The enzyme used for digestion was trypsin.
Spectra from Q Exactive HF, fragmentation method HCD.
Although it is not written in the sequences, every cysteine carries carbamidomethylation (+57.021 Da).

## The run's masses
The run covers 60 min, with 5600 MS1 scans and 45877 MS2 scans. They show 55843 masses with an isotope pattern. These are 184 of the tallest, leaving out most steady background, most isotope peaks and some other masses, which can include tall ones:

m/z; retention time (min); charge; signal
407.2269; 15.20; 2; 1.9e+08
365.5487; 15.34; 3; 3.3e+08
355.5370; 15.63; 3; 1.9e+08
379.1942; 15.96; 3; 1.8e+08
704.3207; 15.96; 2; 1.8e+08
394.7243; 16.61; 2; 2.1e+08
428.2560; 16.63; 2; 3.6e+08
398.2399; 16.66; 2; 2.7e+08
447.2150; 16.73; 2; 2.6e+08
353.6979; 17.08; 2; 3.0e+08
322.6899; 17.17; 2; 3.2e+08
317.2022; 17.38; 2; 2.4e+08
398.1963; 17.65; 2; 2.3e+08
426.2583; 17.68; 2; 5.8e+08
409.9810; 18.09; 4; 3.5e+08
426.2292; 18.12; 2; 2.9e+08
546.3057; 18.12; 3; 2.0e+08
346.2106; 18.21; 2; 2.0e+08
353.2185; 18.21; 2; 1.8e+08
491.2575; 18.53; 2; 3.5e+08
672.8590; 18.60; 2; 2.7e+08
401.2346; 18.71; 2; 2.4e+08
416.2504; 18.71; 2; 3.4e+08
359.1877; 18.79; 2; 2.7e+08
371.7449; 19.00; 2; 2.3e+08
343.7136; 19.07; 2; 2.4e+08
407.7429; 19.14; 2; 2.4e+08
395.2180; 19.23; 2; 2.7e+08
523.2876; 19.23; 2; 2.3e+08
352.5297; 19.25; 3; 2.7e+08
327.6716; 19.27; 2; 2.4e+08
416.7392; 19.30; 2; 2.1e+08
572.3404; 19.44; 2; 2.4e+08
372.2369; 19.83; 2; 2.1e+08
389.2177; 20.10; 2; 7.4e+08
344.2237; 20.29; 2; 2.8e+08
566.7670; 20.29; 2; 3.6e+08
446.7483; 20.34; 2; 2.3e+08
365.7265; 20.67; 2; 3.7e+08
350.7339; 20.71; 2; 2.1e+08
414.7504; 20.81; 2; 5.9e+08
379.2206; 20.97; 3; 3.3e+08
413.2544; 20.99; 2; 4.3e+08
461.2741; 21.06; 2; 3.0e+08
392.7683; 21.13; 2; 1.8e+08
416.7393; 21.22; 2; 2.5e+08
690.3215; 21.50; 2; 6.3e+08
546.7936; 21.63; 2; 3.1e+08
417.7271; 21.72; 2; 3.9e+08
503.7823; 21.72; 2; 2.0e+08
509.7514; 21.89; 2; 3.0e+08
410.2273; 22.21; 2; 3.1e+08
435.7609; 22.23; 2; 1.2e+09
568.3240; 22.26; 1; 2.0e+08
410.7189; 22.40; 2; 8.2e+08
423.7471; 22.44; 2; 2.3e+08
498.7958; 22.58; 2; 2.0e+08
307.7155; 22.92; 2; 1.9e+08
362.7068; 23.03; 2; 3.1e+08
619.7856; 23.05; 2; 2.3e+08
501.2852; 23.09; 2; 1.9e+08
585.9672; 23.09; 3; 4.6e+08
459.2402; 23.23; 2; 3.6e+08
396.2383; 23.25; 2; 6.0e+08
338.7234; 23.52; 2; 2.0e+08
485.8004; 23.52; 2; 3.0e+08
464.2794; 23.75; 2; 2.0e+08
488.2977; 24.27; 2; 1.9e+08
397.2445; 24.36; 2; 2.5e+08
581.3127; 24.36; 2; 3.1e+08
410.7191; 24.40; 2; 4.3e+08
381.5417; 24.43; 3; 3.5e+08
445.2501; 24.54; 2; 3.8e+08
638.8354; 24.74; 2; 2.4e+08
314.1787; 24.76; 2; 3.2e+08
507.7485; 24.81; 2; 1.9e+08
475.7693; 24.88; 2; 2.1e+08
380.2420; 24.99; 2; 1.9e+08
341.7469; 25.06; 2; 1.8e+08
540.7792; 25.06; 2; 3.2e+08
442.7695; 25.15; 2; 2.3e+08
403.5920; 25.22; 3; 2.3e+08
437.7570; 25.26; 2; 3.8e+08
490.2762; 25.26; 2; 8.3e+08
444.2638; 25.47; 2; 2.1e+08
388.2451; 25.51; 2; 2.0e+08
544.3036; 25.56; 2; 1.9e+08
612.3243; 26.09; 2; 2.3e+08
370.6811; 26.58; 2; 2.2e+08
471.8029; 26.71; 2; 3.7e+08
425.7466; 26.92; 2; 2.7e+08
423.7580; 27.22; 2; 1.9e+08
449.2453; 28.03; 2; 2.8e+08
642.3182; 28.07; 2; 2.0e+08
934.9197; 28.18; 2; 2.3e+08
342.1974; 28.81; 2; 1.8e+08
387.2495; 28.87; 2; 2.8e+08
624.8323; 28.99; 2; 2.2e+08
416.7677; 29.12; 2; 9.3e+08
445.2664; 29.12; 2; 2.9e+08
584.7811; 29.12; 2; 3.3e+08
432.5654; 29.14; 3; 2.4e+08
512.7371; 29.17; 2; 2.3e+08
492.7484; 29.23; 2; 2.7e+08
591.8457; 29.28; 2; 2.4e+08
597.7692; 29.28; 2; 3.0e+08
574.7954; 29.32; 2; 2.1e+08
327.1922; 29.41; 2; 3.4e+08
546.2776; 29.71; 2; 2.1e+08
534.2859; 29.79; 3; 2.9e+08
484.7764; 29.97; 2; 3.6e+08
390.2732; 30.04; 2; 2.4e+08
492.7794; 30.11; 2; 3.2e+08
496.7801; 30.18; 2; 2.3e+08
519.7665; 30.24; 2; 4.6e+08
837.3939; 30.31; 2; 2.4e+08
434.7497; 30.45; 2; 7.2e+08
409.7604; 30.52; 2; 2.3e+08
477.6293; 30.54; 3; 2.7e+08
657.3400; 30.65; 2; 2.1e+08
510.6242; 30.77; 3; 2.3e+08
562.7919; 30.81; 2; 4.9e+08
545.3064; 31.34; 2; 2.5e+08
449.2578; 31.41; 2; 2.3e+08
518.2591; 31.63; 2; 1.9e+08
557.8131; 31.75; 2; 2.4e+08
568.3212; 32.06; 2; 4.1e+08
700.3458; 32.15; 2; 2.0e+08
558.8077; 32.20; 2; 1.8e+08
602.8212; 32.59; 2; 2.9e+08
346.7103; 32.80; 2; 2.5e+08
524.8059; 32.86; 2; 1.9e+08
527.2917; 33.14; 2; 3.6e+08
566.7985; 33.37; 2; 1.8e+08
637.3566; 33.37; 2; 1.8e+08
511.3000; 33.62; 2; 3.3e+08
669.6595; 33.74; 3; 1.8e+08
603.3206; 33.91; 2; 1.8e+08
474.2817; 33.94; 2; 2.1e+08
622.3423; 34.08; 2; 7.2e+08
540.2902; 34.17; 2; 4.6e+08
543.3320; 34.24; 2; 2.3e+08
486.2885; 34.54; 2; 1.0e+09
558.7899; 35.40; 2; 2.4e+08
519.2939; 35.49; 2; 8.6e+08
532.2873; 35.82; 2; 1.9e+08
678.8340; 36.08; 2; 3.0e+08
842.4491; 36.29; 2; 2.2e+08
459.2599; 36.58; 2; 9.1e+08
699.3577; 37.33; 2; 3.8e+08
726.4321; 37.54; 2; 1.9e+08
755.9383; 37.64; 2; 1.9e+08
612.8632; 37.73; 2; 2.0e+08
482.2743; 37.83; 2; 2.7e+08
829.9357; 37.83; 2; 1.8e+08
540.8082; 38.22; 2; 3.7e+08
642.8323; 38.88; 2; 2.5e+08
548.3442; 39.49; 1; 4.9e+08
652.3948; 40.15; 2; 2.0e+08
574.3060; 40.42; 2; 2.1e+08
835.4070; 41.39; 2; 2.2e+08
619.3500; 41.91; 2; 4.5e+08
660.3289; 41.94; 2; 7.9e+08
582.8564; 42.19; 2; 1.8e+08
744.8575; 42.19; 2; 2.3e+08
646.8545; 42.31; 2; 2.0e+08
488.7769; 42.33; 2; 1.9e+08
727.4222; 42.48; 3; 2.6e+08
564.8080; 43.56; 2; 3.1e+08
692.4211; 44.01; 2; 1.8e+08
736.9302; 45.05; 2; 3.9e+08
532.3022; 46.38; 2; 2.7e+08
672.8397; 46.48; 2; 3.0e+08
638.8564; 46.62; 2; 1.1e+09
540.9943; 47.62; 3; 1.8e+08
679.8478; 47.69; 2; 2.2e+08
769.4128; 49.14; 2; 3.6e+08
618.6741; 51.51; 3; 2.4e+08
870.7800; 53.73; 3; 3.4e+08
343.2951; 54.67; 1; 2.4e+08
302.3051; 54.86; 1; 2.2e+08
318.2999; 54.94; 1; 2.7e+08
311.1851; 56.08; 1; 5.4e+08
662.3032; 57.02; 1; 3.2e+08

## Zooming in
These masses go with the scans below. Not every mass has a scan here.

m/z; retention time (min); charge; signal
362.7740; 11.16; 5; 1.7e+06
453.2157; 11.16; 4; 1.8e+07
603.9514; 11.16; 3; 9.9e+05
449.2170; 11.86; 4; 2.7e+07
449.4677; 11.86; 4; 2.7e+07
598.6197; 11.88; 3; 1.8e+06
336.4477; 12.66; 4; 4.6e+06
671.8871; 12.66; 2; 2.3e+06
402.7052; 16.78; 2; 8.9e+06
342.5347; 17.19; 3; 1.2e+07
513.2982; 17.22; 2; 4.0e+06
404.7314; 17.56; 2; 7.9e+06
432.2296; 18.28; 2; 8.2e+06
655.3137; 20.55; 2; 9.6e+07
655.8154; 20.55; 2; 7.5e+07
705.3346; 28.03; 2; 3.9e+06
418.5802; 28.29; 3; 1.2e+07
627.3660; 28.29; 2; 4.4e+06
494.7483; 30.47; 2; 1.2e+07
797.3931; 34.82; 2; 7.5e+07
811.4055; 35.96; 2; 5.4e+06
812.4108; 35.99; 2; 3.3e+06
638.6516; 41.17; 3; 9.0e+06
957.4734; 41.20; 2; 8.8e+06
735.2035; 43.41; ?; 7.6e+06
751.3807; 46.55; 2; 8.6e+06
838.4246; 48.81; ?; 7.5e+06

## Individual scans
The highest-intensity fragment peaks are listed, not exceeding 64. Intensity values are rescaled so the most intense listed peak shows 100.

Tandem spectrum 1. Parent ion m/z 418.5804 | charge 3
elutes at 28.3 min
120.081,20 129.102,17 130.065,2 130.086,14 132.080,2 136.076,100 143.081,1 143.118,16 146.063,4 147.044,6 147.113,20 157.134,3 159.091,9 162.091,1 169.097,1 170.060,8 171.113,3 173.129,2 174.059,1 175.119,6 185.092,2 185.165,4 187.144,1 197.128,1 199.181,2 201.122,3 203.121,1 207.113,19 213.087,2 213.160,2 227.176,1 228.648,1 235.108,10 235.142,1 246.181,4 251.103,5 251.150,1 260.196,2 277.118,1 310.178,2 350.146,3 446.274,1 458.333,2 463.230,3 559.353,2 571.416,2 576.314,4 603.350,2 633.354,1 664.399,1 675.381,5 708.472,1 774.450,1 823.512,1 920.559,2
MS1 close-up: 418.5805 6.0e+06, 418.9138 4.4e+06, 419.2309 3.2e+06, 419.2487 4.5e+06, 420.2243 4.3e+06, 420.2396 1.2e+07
Possible peptides: {"YAVPDHILVVK": "99%"}
Fragment assignments: [(129.102, "y1-18"), (130.086, "y1-17"), (136.076, "imm. Y"), (143.118, "AV-28 internal"), (147.113, "y1"), (171.113, "AV internal"), (173.129, "y3^2+"), (185.092, "PD-28 internal"), (185.165, "LV-28 internal"), (197.128, "VP internal"), (199.181, "IL-28 internal"), (207.113, "a2"), (213.087, "PD internal"), (213.160, "LV internal"), (227.176, "IL internal"), (235.108, "b2"), (246.181, "y2"), (251.150, "HI internal"), (350.146, "PDH internal"), (458.333, "y4"), (463.230, "PDHI internal"), (571.416, "y5"), (576.314, "PDHIL internal"), (675.381, "PDHILV internal"), (708.472, "y6"), (823.512, "y7"), (920.559, "y8")]

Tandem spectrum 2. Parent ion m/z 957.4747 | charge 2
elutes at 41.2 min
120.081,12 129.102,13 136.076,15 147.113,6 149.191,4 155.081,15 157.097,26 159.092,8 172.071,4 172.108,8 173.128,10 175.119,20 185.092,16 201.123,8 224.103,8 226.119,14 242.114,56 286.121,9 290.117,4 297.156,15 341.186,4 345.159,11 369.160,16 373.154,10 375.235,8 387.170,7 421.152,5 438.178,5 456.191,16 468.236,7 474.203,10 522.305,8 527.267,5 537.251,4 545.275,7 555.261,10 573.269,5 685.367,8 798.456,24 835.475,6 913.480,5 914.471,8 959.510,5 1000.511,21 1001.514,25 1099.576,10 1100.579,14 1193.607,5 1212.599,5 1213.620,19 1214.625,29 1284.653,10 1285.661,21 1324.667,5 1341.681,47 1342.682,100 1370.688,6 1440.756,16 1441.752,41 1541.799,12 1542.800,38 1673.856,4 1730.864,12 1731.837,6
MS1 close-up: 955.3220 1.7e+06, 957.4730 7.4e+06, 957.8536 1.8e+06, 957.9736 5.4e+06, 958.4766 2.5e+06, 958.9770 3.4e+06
Possible peptides: {"SPGMTVGANVSDLYFSLR": "99%"}
Fragment assignments: [(120.081, "imm. F"), (136.076, "imm. Y"), (155.081, "PG internal"), (157.097, "a2"), (173.128, "TV-28 internal"), (175.119, "y1"), (185.092, "b2"), (201.123, "TV internal"), (224.103, "b3-18"), (242.114, "b3"), (286.121, "PGM internal"), (290.117, "GMT internal"), (345.159, "a4"), (373.154, "b4"), (375.235, "y3"), (387.170, "PGMT internal"), (456.191, "b5-18"), (474.203, "b5"), (522.305, "y4"), (545.275, "a6"), (555.261, "b6-18"), (573.269, "b6"), (685.367, "y5"), (798.456, "y6"), (913.480, "y7"), (1000.511, "y8"), (1001.514, "y8 iso1"), (1099.576, "y9"), (1213.620, "y10"), (1284.653, "y11"), (1341.681, "y12"), (1440.756, "y13"), (1541.799, "y14")]

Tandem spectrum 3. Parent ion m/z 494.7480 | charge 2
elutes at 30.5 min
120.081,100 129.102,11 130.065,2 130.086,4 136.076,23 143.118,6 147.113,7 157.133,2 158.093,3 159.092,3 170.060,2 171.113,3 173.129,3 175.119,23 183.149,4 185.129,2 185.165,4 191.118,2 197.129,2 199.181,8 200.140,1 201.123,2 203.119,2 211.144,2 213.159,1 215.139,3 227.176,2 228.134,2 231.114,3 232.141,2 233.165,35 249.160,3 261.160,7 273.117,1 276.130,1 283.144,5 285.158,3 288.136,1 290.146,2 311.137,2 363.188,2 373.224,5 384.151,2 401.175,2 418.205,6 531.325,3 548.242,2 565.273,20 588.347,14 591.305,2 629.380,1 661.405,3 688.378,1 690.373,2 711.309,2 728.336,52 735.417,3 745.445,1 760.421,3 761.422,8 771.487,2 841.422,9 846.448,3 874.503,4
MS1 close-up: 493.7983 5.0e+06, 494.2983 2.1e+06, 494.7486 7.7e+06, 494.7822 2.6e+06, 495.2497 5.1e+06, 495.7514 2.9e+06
Possible peptides: {"FLYFQDR": "99%"}
Fragment assignments: [(120.081, "imm. F"), (136.076, "imm. Y"), (158.093, "y1-17"), (175.119, "y1"), (233.165, "a2"), (261.160, "b2"), (273.117, "y2-17"), (283.144, "YF-28 internal"), (290.146, "y2"), (311.137, "YF internal"), (401.175, "y3-17"), (418.205, "y3"), (548.242, "y4-17"), (565.273, "y4"), (711.309, "y5-17"), (728.336, "y5"), (841.422, "y6")]

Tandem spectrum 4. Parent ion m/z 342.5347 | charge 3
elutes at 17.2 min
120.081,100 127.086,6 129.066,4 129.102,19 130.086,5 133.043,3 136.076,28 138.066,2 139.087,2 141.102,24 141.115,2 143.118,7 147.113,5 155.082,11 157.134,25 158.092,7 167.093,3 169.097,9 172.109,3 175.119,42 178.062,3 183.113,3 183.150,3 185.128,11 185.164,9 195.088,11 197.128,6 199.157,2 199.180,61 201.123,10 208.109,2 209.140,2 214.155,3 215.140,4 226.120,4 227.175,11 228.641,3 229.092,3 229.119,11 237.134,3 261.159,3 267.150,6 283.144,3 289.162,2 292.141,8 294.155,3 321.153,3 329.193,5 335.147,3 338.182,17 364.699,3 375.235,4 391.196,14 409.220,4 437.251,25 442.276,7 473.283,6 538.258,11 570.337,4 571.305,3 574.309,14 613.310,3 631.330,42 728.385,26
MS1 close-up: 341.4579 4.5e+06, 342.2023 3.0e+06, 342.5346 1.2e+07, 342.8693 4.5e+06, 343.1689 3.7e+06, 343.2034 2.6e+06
Possible peptides: {"IIAPGHVYR": "99%"}
Fragment assignments: [(127.086, "PG-28 internal"), (136.076, "imm. Y"), (141.102, "AP-28 internal"), (155.082, "PG internal"), (157.134, "IA-28 internal"), (158.092, "y1-17"), (167.093, "GH-28 internal"), (169.097, "AP internal"), (175.119, "y1"), (185.128, "IA internal"), (195.088, "GH internal"), (199.180, "a2"), (209.140, "HV-28 internal"), (226.120, "APG internal"), (227.175, "b2"), (237.134, "HV internal"), (292.141, "PGH internal"), (294.155, "GHV internal"), (321.153, "y2-17"), (338.182, "y2"), (364.699, "y6^2+"), (437.251, "y3"), (574.309, "y4"), (631.330, "y5"), (728.385, "y6")]

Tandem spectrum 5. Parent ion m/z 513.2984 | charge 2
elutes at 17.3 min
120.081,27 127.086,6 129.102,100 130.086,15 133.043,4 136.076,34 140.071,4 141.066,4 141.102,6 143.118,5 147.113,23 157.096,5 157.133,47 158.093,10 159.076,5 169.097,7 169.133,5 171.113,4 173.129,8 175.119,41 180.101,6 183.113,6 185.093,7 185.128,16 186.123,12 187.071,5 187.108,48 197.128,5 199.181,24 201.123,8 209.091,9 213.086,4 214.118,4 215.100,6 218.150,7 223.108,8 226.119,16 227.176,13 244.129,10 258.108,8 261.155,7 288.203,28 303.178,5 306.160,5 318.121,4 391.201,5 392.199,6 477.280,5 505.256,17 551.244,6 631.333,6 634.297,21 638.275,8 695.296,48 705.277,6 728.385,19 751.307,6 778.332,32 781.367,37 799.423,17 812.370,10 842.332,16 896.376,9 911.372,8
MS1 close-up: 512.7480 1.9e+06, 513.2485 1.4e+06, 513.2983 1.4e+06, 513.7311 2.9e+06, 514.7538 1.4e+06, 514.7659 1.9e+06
The same neutral mass as scan 4, at another charge and at about the same time. The peaks in common include that scan's b2, y1, y5 and y6.
Possible peptides: {"IIAPGHVYR": "95%"}
Fragment assignments: [(136.076, "imm. Y"), (158.093, "y1-17"), (175.119, "y1"), (199.181, "a2"), (227.176, "b2"), (631.333, "y5"), (728.385, "y6"), (799.423, "y7")]

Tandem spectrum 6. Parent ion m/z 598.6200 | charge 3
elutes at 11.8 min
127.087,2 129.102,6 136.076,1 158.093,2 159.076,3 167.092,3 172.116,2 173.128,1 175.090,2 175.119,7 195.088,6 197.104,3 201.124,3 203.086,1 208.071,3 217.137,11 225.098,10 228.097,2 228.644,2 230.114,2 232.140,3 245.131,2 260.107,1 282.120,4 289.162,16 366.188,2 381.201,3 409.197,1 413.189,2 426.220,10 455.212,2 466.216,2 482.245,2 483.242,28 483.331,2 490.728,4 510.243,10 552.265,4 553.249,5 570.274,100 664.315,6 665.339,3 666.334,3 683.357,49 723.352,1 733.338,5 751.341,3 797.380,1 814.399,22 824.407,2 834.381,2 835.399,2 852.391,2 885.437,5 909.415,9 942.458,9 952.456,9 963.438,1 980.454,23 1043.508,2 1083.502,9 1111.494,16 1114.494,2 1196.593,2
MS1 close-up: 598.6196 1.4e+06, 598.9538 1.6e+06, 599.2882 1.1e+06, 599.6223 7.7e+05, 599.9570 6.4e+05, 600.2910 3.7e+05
Possible peptides: {"SHREPGSTGAMISGHGGR": "99%"}
Fragment assignments: [(158.093, "y1-17"), (159.076, "TG internal"), (167.092, "GH-28 internal"), (173.128, "IS-28 internal"), (175.090, "AM-28 internal"), (175.119, "y1"), (195.088, "GH internal"), (197.104, "a2"), (201.124, "IS internal"), (203.086, "AM internal"), (217.137, "MI-28 internal"), (225.098, "b2"), (230.114, "TGA internal"), (232.140, "y2"), (245.131, "MI internal"), (260.107, "GAM internal"), (282.120, "SGH internal"), (289.162, "y3"), (381.201, "b3"), (409.197, "y4-17"), (426.220, "y4"), (455.212, "b9^2+"), (466.216, "y5-17"), (482.245, "a4"), (483.242, "y5"), (490.728, "b10^2+"), (510.243, "b4"), (552.265, "y6-18"), (553.249, "y6-17"), (570.274, "y6"), (664.315, "b6"), (666.334, "y7-17"), (683.357, "y7"), (723.352, "a7"), (733.338, "b7-18"), (751.341, "b7"), (814.399, "y8"), (834.381, "b8-18"), (852.391, "b8"), (885.437, "y9"), (909.415, "b9"), (942.458, "y10"), (952.456, "a10"), (980.454, "b10"), (1043.508, "y11"), (1083.502, "a11"), (1111.494, "b11")]

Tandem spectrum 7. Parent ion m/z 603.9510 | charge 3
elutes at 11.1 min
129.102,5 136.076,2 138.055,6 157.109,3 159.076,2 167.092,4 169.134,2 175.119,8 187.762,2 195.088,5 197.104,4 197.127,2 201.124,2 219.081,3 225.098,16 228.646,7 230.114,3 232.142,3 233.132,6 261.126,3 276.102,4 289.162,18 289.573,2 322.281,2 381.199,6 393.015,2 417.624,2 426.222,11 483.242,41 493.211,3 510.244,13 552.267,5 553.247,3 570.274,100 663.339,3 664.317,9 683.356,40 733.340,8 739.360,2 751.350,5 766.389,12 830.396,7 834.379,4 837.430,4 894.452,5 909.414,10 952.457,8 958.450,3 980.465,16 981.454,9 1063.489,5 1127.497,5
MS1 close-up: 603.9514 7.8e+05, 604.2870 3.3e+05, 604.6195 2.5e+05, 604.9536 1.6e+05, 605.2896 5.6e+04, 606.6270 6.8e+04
Compared with scan 6, this peptide measures about 15.99 Da heavier. Recurring here: that scan's b10, y1, y2, y3, y4, y5, y6 and y7. Shifted by that mass: scan 6's b11 to 1127.497, y8 to 830.396, y10 to 958.450.
Possible peptides: {"SHREPGSTGAM[+15.9949]ISGHGGR": "99%"}
Fragment assignments: [(157.109, "y1-18"), (159.076, "TG internal"), (167.092, "GH-28 internal"), (175.119, "y1"), (195.088, "GH internal"), (197.104, "a2"), (201.124, "IS internal"), (219.081, "AM[+15.9949] internal"), (225.098, "b2"), (230.114, "TGA internal"), (232.142, "y2"), (233.132, "M[+15.9949]I-28 internal"), (261.126, "M[+15.9949]I internal"), (276.102, "GAM[+15.9949] internal"), (289.162, "y3"), (381.199, "b3"), (426.222, "y4"), (483.242, "y5"), (493.211, "b4-17"), (510.244, "b4"), (552.267, "y6-18"), (553.247, "y6-17"), (570.274, "y6"), (664.317, "b6"), (683.356, "y7"), (733.340, "b7-18"), (751.350, "b7"), (830.396, "y8"), (834.379, "b8-18"), (837.430, "y9-64"), (894.452, "y10-64"), (909.414, "b9"), (952.457, "a10"), (958.450, "y10"), (980.465, "b10"), (1063.489, "b11-64"), (1127.497, "b11")]

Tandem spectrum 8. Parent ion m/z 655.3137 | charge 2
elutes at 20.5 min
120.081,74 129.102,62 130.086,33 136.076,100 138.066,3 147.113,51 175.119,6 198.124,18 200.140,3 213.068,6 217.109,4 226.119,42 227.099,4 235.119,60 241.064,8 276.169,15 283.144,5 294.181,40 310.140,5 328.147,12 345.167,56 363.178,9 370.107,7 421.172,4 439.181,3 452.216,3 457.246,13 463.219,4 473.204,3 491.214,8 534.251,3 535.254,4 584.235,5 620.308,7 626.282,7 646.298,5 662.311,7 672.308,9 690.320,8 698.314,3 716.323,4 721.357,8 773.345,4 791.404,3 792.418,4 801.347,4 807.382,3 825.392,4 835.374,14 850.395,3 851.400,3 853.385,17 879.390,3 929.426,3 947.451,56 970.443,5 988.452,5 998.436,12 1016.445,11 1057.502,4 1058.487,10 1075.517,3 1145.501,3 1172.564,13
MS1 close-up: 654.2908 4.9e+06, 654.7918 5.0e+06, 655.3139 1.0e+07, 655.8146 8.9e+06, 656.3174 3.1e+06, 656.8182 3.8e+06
Possible peptides: {"HPQPETYYFK": "99%"}
Fragment assignments: [(120.081, "imm. F"), (129.102, "y1-18"), (130.086, "y1-17"), (136.076, "imm. Y"), (147.113, "y1"), (198.124, "PQ-28 internal"), (217.109, "b2-18"), (226.119, "PQ internal"), (235.119, "b2"), (276.169, "y2-18"), (294.181, "y2"), (345.167, "b3-18"), (363.178, "b3"), (452.216, "PQPE internal"), (457.246, "y3"), (491.214, "PETY internal"), (620.308, "y4"), (672.308, "b6-18"), (690.320, "b6"), (716.323, "PQPETY internal"), (721.357, "y5"), (801.347, "PETYYF internal"), (825.392, "a7"), (835.374, "b7-18"), (850.395, "y6"), (851.400, "y6 iso1"), (853.385, "b7"), (947.451, "y7"), (988.452, "a8"), (998.436, "b8-18"), (1016.445, "b8"), (1057.502, "y8-18"), (1058.487, "y8-17"), (1075.517, "y8"), (1145.501, "b9-18"), (1172.564, "y9")]

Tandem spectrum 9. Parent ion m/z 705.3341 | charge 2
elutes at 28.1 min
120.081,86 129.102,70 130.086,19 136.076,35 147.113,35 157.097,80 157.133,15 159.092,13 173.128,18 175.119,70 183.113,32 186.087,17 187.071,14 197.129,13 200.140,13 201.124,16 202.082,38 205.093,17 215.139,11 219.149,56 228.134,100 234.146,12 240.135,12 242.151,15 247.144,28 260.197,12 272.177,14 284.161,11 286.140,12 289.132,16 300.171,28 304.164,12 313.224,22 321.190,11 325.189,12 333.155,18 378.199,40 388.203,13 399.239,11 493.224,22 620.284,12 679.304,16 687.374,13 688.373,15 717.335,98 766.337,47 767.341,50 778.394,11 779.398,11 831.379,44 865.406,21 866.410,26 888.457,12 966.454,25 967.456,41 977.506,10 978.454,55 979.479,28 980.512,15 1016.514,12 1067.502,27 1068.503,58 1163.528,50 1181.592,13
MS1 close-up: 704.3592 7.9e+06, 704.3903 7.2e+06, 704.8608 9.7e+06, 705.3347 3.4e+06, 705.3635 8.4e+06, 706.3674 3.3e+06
Possible peptides: {"VFGQFNPGCVER": "99%"}
Fragment assignments: [(120.081, "imm. F"), (175.119, "y1"), (219.149, "a2"), (247.144, "b2"), (304.164, "b3"), (333.155, "FGQ internal"), (620.284, "y5"), (717.335, "y6"), (831.379, "y7"), (978.454, "y8"), (1163.528, "y10")]

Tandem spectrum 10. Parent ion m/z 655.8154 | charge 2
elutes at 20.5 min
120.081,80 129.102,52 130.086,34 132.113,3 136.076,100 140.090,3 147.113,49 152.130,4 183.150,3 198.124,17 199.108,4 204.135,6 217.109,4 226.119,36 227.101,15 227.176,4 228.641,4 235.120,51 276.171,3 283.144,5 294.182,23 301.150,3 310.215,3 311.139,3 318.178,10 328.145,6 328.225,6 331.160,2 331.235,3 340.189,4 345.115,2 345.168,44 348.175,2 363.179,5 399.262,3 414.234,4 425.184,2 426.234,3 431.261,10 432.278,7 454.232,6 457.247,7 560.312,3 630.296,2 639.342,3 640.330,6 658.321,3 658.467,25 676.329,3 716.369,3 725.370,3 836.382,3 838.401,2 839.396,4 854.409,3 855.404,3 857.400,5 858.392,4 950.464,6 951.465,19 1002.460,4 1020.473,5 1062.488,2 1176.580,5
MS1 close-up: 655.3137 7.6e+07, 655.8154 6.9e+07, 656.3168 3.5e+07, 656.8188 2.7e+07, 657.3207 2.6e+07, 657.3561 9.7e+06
Possible peptides: {"HPQPETYYFK as its M+1 isotope": "95%"}
Fragment assignments: [(120.081, "imm. F"), (129.102, "y1-18"), (130.086, "y1-17"), (136.076, "imm. Y"), (147.113, "y1"), (198.124, "PQ-28 internal"), (217.109, "b2-18"), (226.119, "PQ internal"), (235.120, "b2"), (276.171, "y2-18"), (283.144, "YF-28 internal"), (294.182, "y2"), (311.139, "YF internal"), (345.168, "b3-18"), (363.179, "b3"), (457.247, "y3")]

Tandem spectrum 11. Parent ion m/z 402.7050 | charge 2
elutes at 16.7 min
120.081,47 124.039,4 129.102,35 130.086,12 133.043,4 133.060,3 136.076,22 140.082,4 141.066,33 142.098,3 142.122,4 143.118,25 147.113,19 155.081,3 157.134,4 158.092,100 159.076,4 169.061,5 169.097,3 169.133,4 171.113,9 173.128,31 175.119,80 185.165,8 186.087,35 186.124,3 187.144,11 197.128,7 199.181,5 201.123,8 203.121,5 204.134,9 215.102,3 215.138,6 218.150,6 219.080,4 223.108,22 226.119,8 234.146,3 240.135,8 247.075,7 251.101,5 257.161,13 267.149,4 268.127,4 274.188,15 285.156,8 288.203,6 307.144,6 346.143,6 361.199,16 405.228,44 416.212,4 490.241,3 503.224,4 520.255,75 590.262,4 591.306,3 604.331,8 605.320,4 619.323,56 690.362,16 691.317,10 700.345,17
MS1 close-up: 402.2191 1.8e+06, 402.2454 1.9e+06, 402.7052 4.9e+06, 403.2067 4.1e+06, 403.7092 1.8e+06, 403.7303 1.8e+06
Possible peptides: {"NAVDMVR": "98%"}
Fragment assignments: [(143.118, "AV-28 internal"), (158.092, "a2"), (169.061, "b2-17"), (171.113, "AV internal"), (175.119, "y1"), (186.087, "b2"), (215.102, "VD internal"), (219.080, "DM-28 internal"), (247.075, "DM internal"), (257.161, "a3"), (267.149, "b3-18"), (268.127, "b3-17"), (274.188, "y2"), (285.156, "b3"), (346.143, "VDM internal"), (405.228, "y3"), (503.224, "y4-17"), (520.255, "y4"), (619.323, "y5"), (690.362, "y6")]

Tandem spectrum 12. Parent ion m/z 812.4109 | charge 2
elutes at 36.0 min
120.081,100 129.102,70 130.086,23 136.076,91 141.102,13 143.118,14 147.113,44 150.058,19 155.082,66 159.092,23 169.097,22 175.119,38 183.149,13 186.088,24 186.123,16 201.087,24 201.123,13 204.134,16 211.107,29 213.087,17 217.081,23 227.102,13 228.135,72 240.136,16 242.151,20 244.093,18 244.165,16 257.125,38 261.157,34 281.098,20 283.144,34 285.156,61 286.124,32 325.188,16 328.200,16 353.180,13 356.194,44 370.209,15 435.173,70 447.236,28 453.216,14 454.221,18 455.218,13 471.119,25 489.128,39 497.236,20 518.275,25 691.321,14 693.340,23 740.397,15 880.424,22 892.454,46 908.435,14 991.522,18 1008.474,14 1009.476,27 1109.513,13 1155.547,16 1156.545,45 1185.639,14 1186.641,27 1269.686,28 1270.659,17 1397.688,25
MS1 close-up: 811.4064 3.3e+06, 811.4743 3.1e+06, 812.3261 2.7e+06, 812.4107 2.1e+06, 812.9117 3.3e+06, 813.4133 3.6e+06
Possible peptides: {"VQGAIFTDVGDAWGGK as its M+3 isotope": "95%"}
Fragment assignments: [(120.081, "imm. F"), (129.102, "y1-18"), (130.086, "y1-17"), (147.113, "y1"), (159.092, "imm. W"), (186.123, "y2-18"), (204.134, "y2"), (211.107, "b2-17"), (228.135, "b2"), (242.151, "GAI internal"), (244.093, "GDA internal"), (257.125, "QGA internal"), (261.157, "y3"), (285.156, "b3"), (328.200, "a4"), (356.194, "b4"), (370.209, "QGAI internal"), (447.236, "y4"), (518.275, "y5")]

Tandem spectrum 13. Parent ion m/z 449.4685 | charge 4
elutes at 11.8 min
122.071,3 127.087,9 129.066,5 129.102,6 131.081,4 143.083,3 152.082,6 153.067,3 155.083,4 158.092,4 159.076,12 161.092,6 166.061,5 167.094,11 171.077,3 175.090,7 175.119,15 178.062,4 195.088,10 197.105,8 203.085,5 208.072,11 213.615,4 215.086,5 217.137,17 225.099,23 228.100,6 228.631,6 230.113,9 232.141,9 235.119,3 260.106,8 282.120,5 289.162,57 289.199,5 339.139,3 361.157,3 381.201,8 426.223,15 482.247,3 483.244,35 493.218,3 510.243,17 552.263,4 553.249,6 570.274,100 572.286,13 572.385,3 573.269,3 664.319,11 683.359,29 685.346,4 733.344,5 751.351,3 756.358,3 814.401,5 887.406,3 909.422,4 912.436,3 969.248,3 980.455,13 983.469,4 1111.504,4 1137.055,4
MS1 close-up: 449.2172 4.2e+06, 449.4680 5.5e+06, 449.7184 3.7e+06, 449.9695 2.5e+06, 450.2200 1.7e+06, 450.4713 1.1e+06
Possible peptides: {"SHREPGSTGAMISGHGGR as its M+1 isotope": "99%"}
Fragment assignments: [(127.087, "PG-28 internal"), (129.066, "GA internal"), (131.081, "TG-28 internal"), (155.083, "PG internal"), (158.092, "y1-17"), (159.076, "TG internal"), (167.094, "GH-28 internal"), (175.090, "AM-28 internal"), (175.119, "y1"), (195.088, "GH internal"), (197.105, "a2"), (203.085, "AM internal"), (213.615, "y4^2+"), (225.099, "b2"), (230.113, "TGA internal"), (232.141, "y2"), (260.106, "GAM internal"), (282.120, "SGH internal"), (289.162, "y3"), (339.139, "SGHG internal"), (361.157, "TGAM internal"), (381.201, "b3"), (426.223, "y4"), (482.247, "a4"), (483.244, "y5"), (493.218, "b4-17"), (510.243, "b4"), (552.263, "y6-18"), (553.249, "y6-17"), (570.274, "y6"), (664.319, "b6"), (683.359, "y7"), (733.344, "b7-18"), (751.351, "b7"), (814.401, "y8"), (909.422, "b9"), (980.455, "b10"), (1111.504, "b11")]

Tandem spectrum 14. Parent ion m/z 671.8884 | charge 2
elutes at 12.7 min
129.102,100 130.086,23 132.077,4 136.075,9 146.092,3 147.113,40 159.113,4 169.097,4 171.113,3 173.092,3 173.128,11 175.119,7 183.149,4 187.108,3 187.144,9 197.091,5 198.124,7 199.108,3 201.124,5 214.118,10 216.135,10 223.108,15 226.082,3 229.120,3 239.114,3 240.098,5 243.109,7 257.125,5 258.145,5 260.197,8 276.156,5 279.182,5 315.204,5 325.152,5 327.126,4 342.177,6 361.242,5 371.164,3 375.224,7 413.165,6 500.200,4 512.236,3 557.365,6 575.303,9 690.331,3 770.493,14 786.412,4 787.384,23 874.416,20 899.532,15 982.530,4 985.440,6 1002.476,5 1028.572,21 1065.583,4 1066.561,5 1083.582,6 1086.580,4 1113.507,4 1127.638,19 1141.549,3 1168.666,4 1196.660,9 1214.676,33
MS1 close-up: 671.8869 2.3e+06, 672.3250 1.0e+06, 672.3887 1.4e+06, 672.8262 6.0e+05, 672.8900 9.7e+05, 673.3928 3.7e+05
Possible peptides: {"KSVEEGRPVTIK": "99%"}
Fragment assignments: [(129.102, "y1-18"), (130.086, "y1-17"), (147.113, "y1"), (198.124, "b2-18"), (199.108, "b2-17"), (216.135, "b2"), (260.197, "y2"), (315.204, "b3"), (361.242, "y3"), (557.365, "y5"), (770.493, "y7"), (786.412, "b7"), (899.532, "y8"), (982.530, "b9"), (1028.572, "y9"), (1065.583, "b10-18"), (1066.561, "b10-17"), (1083.582, "b10"), (1127.638, "y10"), (1168.666, "a11"), (1196.660, "b11"), (1214.676, "y11")]

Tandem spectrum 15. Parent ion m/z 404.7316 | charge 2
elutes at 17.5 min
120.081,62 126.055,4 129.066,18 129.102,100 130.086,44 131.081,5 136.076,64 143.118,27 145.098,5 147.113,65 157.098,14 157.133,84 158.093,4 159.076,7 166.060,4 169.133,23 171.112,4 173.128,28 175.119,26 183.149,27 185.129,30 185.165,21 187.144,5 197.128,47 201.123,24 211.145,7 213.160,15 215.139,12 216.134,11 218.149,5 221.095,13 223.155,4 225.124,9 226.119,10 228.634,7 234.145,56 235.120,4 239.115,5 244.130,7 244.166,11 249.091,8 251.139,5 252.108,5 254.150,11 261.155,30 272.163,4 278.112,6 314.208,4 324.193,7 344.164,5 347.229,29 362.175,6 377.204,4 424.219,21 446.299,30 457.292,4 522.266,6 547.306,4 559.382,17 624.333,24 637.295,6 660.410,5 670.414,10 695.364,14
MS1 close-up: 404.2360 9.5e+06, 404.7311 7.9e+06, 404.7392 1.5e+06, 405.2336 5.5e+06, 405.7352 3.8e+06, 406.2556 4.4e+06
Possible peptides: {"LASLYNK": "85%"}
Fragment assignments: [(129.102, "y1-18"), (130.086, "y1-17"), (136.076, "imm. Y"), (147.113, "y1"), (157.133, "a2"), (185.129, "b2"), (244.130, "y2-17"), (244.166, "a3"), (254.150, "b3-18"), (261.155, "y2"), (272.163, "b3"), (424.219, "y3"), (624.333, "y5"), (695.364, "y6")]

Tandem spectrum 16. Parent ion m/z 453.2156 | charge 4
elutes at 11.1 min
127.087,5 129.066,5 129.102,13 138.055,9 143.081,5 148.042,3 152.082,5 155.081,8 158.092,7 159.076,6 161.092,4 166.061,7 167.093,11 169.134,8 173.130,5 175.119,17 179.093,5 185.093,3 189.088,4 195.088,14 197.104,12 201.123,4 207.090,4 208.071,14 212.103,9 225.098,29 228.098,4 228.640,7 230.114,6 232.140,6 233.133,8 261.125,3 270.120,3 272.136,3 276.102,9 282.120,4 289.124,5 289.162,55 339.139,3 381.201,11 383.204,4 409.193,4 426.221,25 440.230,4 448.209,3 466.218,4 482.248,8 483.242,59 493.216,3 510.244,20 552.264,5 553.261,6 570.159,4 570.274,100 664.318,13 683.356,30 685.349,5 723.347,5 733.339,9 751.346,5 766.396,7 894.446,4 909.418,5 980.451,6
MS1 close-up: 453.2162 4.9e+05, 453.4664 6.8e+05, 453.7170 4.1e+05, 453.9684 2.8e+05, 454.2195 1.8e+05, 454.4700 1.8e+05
The same neutral mass as scan 7, in a different charge state and at about the same time. Recurring here: scan 7's b10, y1, y2, y3, y4, y5, y6 and y7.
Possible peptides: {"SHREPGSTGAM[+15.9949]ISGHGGR": "99%"}
Fragment assignments: [(127.087, "PG-28 internal"), (129.066, "GA internal"), (155.081, "PG internal"), (158.092, "y1-17"), (159.076, "TG internal"), (161.092, "ST-28 internal"), (167.093, "GH-28 internal"), (173.130, "IS-28 internal"), (175.119, "y1"), (189.088, "ST internal"), (195.088, "GH internal"), (197.104, "a2"), (201.123, "IS internal"), (207.090, "b2-18"), (212.103, "TGA-18 internal"), (225.098, "b2"), (230.114, "TGA internal"), (232.140, "y2"), (233.133, "M[+15.9949]I-28 internal"), (261.125, "M[+15.9949]I internal"), (272.136, "y3-17"), (276.102, "GAM[+15.9949] internal"), (282.120, "SGH internal"), (289.162, "y3"), (339.139, "SGHG internal"), (381.201, "b3"), (383.204, "REP internal"), (409.193, "y4-17"), (426.221, "y4"), (466.218, "y5-17"), (482.248, "a4"), (483.242, "y5"), (493.216, "b4-17"), (510.244, "b4"), (552.264, "y6-18"), (570.274, "y6"), (664.318, "b6"), (683.356, "y7"), (733.339, "b7-18"), (751.346, "b7"), (766.396, "y8-64"), (909.418, "b9"), (980.451, "b10")]

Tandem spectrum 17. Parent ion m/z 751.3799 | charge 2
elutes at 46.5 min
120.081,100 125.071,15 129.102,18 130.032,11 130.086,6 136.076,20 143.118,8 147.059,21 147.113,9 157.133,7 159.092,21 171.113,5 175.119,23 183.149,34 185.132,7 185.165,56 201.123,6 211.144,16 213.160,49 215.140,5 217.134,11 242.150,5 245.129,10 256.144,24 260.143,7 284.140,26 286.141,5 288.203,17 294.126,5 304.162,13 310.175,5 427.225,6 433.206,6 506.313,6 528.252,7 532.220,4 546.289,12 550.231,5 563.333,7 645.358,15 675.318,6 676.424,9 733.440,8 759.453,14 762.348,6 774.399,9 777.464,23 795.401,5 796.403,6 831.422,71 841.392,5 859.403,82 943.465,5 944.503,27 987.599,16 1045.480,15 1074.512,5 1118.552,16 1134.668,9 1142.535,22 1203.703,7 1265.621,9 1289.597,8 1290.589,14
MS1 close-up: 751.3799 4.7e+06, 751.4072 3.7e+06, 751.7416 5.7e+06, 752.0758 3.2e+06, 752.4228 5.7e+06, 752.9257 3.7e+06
Possible peptides: {"IVFPWPSFSMYK": "99%"}
Fragment assignments: [(120.081, "imm. F"), (129.102, "y1-18"), (130.086, "y1-17"), (136.076, "imm. Y"), (147.113, "y1"), (159.092, "imm. W"), (185.165, "a2"), (213.160, "b2"), (217.134, "FP-28 internal"), (245.129, "FP internal"), (256.144, "PW-28 internal"), (284.140, "PW internal"), (310.175, "y2"), (528.252, "y4"), (550.231, "PSFSM internal"), (675.318, "y5"), (762.348, "y6"), (841.392, "y7-18"), (859.403, "y7"), (1045.480, "y8"), (1142.535, "y9"), (1289.597, "y10")]

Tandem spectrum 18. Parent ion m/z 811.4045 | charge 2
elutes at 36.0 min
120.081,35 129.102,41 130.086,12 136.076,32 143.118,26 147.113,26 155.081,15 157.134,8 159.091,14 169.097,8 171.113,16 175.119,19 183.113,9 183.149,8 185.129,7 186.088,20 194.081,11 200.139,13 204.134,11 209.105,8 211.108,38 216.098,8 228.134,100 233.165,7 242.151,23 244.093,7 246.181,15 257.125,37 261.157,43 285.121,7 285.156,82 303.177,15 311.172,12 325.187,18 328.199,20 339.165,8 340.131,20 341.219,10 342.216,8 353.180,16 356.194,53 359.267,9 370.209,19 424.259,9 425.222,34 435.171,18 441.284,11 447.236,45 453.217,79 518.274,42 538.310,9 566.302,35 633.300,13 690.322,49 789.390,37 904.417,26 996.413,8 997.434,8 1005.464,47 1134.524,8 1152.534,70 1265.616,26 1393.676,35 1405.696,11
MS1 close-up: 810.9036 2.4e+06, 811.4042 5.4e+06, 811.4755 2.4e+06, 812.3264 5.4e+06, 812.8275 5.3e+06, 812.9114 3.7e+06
Possible peptides: {"VQGAIFTDVGDAWGGK as its M+1 isotope": "95%"}
Fragment assignments: [(120.081, "imm. F"), (129.102, "y1-18"), (130.086, "y1-17"), (147.113, "y1"), (157.134, "AI-28 internal"), (159.091, "imm. W"), (185.129, "AI internal"), (186.088, "QG internal"), (200.139, "a2"), (204.134, "y2"), (211.108, "b2-17"), (228.134, "b2"), (242.151, "GAI internal"), (244.093, "GDA internal"), (257.125, "QGA internal"), (261.157, "y3"), (285.156, "b3"), (328.199, "a4"), (339.165, "b4-17"), (356.194, "b4"), (370.209, "QGAI internal"), (447.236, "y4"), (518.274, "y5"), (633.300, "y6"), (690.322, "y7"), (789.390, "y8"), (904.417, "y9"), (1005.464, "y10"), (1134.524, "y11-18"), (1152.534, "y11"), (1265.616, "y12"), (1393.676, "y14")]

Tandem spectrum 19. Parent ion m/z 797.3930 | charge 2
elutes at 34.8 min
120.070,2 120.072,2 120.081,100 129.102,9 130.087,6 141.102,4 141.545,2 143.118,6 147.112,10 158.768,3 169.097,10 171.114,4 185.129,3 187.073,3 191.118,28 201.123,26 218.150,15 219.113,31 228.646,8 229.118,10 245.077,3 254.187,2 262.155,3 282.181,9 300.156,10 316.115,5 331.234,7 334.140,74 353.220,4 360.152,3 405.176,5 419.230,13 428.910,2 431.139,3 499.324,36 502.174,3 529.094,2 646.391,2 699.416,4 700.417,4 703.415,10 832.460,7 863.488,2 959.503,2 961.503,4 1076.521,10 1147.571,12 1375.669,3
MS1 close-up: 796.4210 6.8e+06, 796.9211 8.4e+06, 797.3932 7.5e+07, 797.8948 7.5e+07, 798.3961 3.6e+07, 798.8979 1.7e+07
Possible peptides: {"FADIADEEGFPAIAK": "99%"}
Fragment assignments: [(120.081, "imm. F"), (129.102, "y1-18"), (130.087, "y1-17"), (141.102, "PA-28 internal"), (147.112, "y1"), (169.097, "PA internal"), (185.129, "IA internal"), (187.073, "AD internal"), (191.118, "a2"), (201.123, "y2-17"), (218.150, "y2"), (219.113, "b2"), (229.118, "DI internal"), (245.077, "DE internal"), (282.181, "PAI internal"), (300.156, "ADI internal"), (316.115, "ADE internal"), (331.234, "y3"), (334.140, "b3"), (353.220, "PAIA internal"), (431.139, "DEEG internal"), (499.324, "y5"), (646.391, "y6"), (703.415, "y7"), (832.460, "y8"), (961.503, "y9"), (1076.521, "y10"), (1147.571, "y11"), (1375.669, "y13")]

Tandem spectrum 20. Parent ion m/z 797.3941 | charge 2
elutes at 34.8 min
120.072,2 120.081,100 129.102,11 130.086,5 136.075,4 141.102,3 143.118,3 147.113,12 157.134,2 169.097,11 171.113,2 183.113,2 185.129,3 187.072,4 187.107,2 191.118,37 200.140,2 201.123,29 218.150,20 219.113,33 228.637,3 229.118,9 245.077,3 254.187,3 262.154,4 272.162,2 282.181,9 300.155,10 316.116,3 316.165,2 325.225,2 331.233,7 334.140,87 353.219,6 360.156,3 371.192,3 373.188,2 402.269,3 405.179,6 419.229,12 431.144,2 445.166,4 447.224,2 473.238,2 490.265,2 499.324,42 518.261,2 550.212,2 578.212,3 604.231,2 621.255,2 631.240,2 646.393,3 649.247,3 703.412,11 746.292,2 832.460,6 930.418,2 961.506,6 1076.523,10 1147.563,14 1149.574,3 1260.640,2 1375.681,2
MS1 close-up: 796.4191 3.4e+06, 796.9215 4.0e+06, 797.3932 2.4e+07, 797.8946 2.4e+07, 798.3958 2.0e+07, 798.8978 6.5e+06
The same precursor as scan 19 and at about the same time. Shared peaks include scan 19's y5, y6, y7, y8, y9, y10, y11 and y13.
Possible peptides: {"FADIADEEGFPAIAK": "99%"}
Fragment assignments: [(120.081, "imm. F"), (129.102, "y1-18"), (130.086, "y1-17"), (141.102, "PA-28 internal"), (147.113, "y1"), (157.134, "IA-28 internal"), (169.097, "PA internal"), (185.129, "IA internal"), (187.072, "AD internal"), (191.118, "a2"), (200.140, "y2-18"), (201.123, "y2-17"), (218.150, "y2"), (219.113, "b2"), (229.118, "DI internal"), (245.077, "DE internal"), (282.181, "PAI internal"), (300.155, "ADI internal"), (316.116, "ADE internal"), (316.165, "FPA internal"), (331.233, "y3"), (334.140, "b3"), (353.219, "PAIA internal"), (371.192, "ADIA internal"), (373.188, "GFPA internal"), (402.269, "y4"), (419.229, "a4"), (431.144, "DEEG internal"), (447.224, "b4"), (490.265, "a5"), (499.324, "y5"), (518.261, "b5"), (646.393, "y6"), (703.412, "y7"), (832.460, "y8"), (961.506, "y9"), (1076.523, "y10"), (1147.563, "y11"), (1260.640, "y12"), (1375.681, "y13")]

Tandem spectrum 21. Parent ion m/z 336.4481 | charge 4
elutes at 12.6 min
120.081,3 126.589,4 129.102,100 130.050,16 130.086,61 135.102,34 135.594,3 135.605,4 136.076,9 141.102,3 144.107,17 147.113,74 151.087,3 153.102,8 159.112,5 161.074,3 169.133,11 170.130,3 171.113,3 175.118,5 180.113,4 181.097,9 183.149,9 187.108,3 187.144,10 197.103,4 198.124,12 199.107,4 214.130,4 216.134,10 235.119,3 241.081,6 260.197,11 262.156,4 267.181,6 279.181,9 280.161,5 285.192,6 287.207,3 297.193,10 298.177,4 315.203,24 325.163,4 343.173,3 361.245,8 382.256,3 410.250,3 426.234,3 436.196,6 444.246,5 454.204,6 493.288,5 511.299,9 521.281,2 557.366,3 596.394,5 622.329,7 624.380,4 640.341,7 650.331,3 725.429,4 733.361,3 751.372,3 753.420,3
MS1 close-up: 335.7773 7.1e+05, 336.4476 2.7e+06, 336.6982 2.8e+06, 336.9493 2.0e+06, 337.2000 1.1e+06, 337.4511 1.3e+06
The same neutral mass as scan 14, in a different charge state and at about the same time. Recurring here: that scan's b2, b3, y1, y2, y3 and y5.
Possible peptides: {"KSVEEGRPVTIK": "99%"}
Fragment assignments: [(129.102, "y1-18"), (130.086, "y1-17"), (147.113, "y1"), (198.124, "b2-18"), (199.107, "b2-17"), (216.134, "b2"), (260.197, "y2"), (287.207, "a3"), (297.193, "b3-18"), (298.177, "b3-17"), (315.203, "b3"), (325.163, "EGR-18 internal"), (343.173, "EGR internal"), (361.245, "y3"), (410.250, "GRPV internal"), (426.234, "b4-18"), (444.246, "b4"), (557.366, "y5")]

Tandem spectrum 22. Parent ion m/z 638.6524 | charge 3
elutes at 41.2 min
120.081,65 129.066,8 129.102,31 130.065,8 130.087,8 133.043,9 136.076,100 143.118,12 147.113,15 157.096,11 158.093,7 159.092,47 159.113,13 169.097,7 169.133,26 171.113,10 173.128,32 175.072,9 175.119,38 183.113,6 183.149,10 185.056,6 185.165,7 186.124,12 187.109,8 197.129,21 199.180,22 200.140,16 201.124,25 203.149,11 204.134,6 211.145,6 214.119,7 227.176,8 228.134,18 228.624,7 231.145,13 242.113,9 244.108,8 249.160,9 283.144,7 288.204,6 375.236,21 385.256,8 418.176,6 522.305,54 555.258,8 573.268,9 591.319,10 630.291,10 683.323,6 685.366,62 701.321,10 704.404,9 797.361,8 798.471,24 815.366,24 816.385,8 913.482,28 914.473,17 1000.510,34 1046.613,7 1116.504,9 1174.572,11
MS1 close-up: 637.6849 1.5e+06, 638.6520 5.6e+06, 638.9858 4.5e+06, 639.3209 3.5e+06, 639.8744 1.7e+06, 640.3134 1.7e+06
The same neutral mass as scan 2, at another charge and at about the same time. Recurring here: scan 2's b3, b6, y1, y3, y4, y5, y7 and y8.
Possible peptides: {"SPGMTVGANVSDLYFSLR": "99%"}
Fragment assignments: [(120.081, "imm. F"), (129.066, "GA internal"), (136.076, "imm. Y"), (157.096, "a2"), (158.093, "y1-17"), (159.113, "VS-28 internal"), (169.097, "VS-18 internal"), (173.128, "TV-28 internal"), (175.119, "y1"), (183.113, "TV-18 internal"), (187.109, "VS internal"), (201.124, "TV internal"), (214.119, "a3"), (228.134, "VGA internal"), (242.113, "b3"), (288.204, "y2"), (375.236, "y3"), (522.305, "y4"), (555.258, "b6-18"), (573.268, "b6"), (630.291, "b7"), (683.323, "b8-18"), (685.366, "y5"), (701.321, "b8"), (797.361, "b9-18"), (815.366, "b9"), (913.482, "y7"), (1000.510, "y8"), (1116.504, "b12")]

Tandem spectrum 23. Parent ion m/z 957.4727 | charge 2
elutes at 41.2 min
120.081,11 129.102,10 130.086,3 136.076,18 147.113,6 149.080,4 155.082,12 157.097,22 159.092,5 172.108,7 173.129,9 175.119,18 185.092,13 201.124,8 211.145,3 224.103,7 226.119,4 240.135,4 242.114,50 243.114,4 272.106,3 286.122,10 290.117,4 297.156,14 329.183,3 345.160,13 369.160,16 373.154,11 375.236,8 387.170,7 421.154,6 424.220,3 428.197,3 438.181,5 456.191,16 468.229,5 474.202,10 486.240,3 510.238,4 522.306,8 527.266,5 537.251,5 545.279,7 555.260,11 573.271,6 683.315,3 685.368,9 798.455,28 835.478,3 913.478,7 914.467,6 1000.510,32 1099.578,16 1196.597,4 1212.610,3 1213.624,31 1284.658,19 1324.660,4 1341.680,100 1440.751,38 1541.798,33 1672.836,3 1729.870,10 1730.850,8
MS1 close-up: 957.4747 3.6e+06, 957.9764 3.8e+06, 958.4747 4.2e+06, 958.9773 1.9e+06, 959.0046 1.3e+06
Same precursor as scan 2 and at about the same time. The peaks in common include that scan's y7, y8, y9, y10, y11, y12, y13 and y14.
Possible peptides: {"SPGMTVGANVSDLYFSLR": "99%"}
Fragment assignments: [(120.081, "imm. F"), (136.076, "imm. Y"), (155.082, "PG internal"), (157.097, "a2"), (173.129, "TV-28 internal"), (175.119, "y1"), (185.092, "b2"), (201.124, "TV internal"), (224.103, "b3-18"), (242.114, "b3"), (272.106, "GMT-18 internal"), (286.122, "PGM internal"), (290.117, "GMT internal"), (329.183, "TVGA internal"), (345.160, "a4"), (373.154, "b4"), (375.236, "y3"), (387.170, "PGMT internal"), (424.220, "LYF internal"), (456.191, "b5-18"), (474.202, "b5"), (486.240, "PGMTV internal"), (522.306, "y4"), (545.279, "a6"), (555.260, "b6-18"), (573.271, "b6"), (683.315, "b8-18"), (685.368, "y5"), (798.455, "y6"), (913.478, "y7"), (1000.510, "y8"), (1099.578, "y9"), (1196.597, "y10-17"), (1213.624, "y10"), (1284.658, "y11"), (1324.660, "y12-17"), (1341.680, "y12"), (1440.751, "y13"), (1541.798, "y14"), (1672.836, "y15"), (1729.870, "y16")]

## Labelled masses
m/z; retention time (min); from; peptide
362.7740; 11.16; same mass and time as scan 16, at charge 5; SHREPGSTGAM[+15.9949]ISGHGGR
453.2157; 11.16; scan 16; SHREPGSTGAM[+15.9949]ISGHGGR
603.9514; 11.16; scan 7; SHREPGSTGAM[+15.9949]ISGHGGR
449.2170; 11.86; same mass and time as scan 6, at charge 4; SHREPGSTGAMISGHGGR
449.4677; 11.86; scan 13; SHREPGSTGAMISGHGGR as its M+1 isotope
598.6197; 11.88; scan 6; SHREPGSTGAMISGHGGR
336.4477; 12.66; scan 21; KSVEEGRPVTIK
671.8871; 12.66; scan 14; KSVEEGRPVTIK
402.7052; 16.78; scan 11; NAVDMVR
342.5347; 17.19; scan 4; IIAPGHVYR
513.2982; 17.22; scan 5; IIAPGHVYR
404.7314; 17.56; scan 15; LASLYNK
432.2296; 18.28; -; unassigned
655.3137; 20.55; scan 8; HPQPETYYFK
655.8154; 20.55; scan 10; HPQPETYYFK as its M+1 isotope
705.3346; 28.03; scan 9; VFGQFNPGCVER
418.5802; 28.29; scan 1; YAVPDHILVVK
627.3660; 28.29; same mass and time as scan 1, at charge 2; YAVPDHILVVK
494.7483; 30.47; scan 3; FLYFQDR
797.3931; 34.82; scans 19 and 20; FADIADEEGFPAIAK
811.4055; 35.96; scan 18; VQGAIFTDVGDAWGGK as its M+1 isotope
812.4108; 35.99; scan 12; VQGAIFTDVGDAWGGK as its M+3 isotope
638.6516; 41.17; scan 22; SPGMTVGANVSDLYFSLR
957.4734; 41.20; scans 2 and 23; SPGMTVGANVSDLYFSLR
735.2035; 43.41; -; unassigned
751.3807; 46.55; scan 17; IVFPWPSFSMYK
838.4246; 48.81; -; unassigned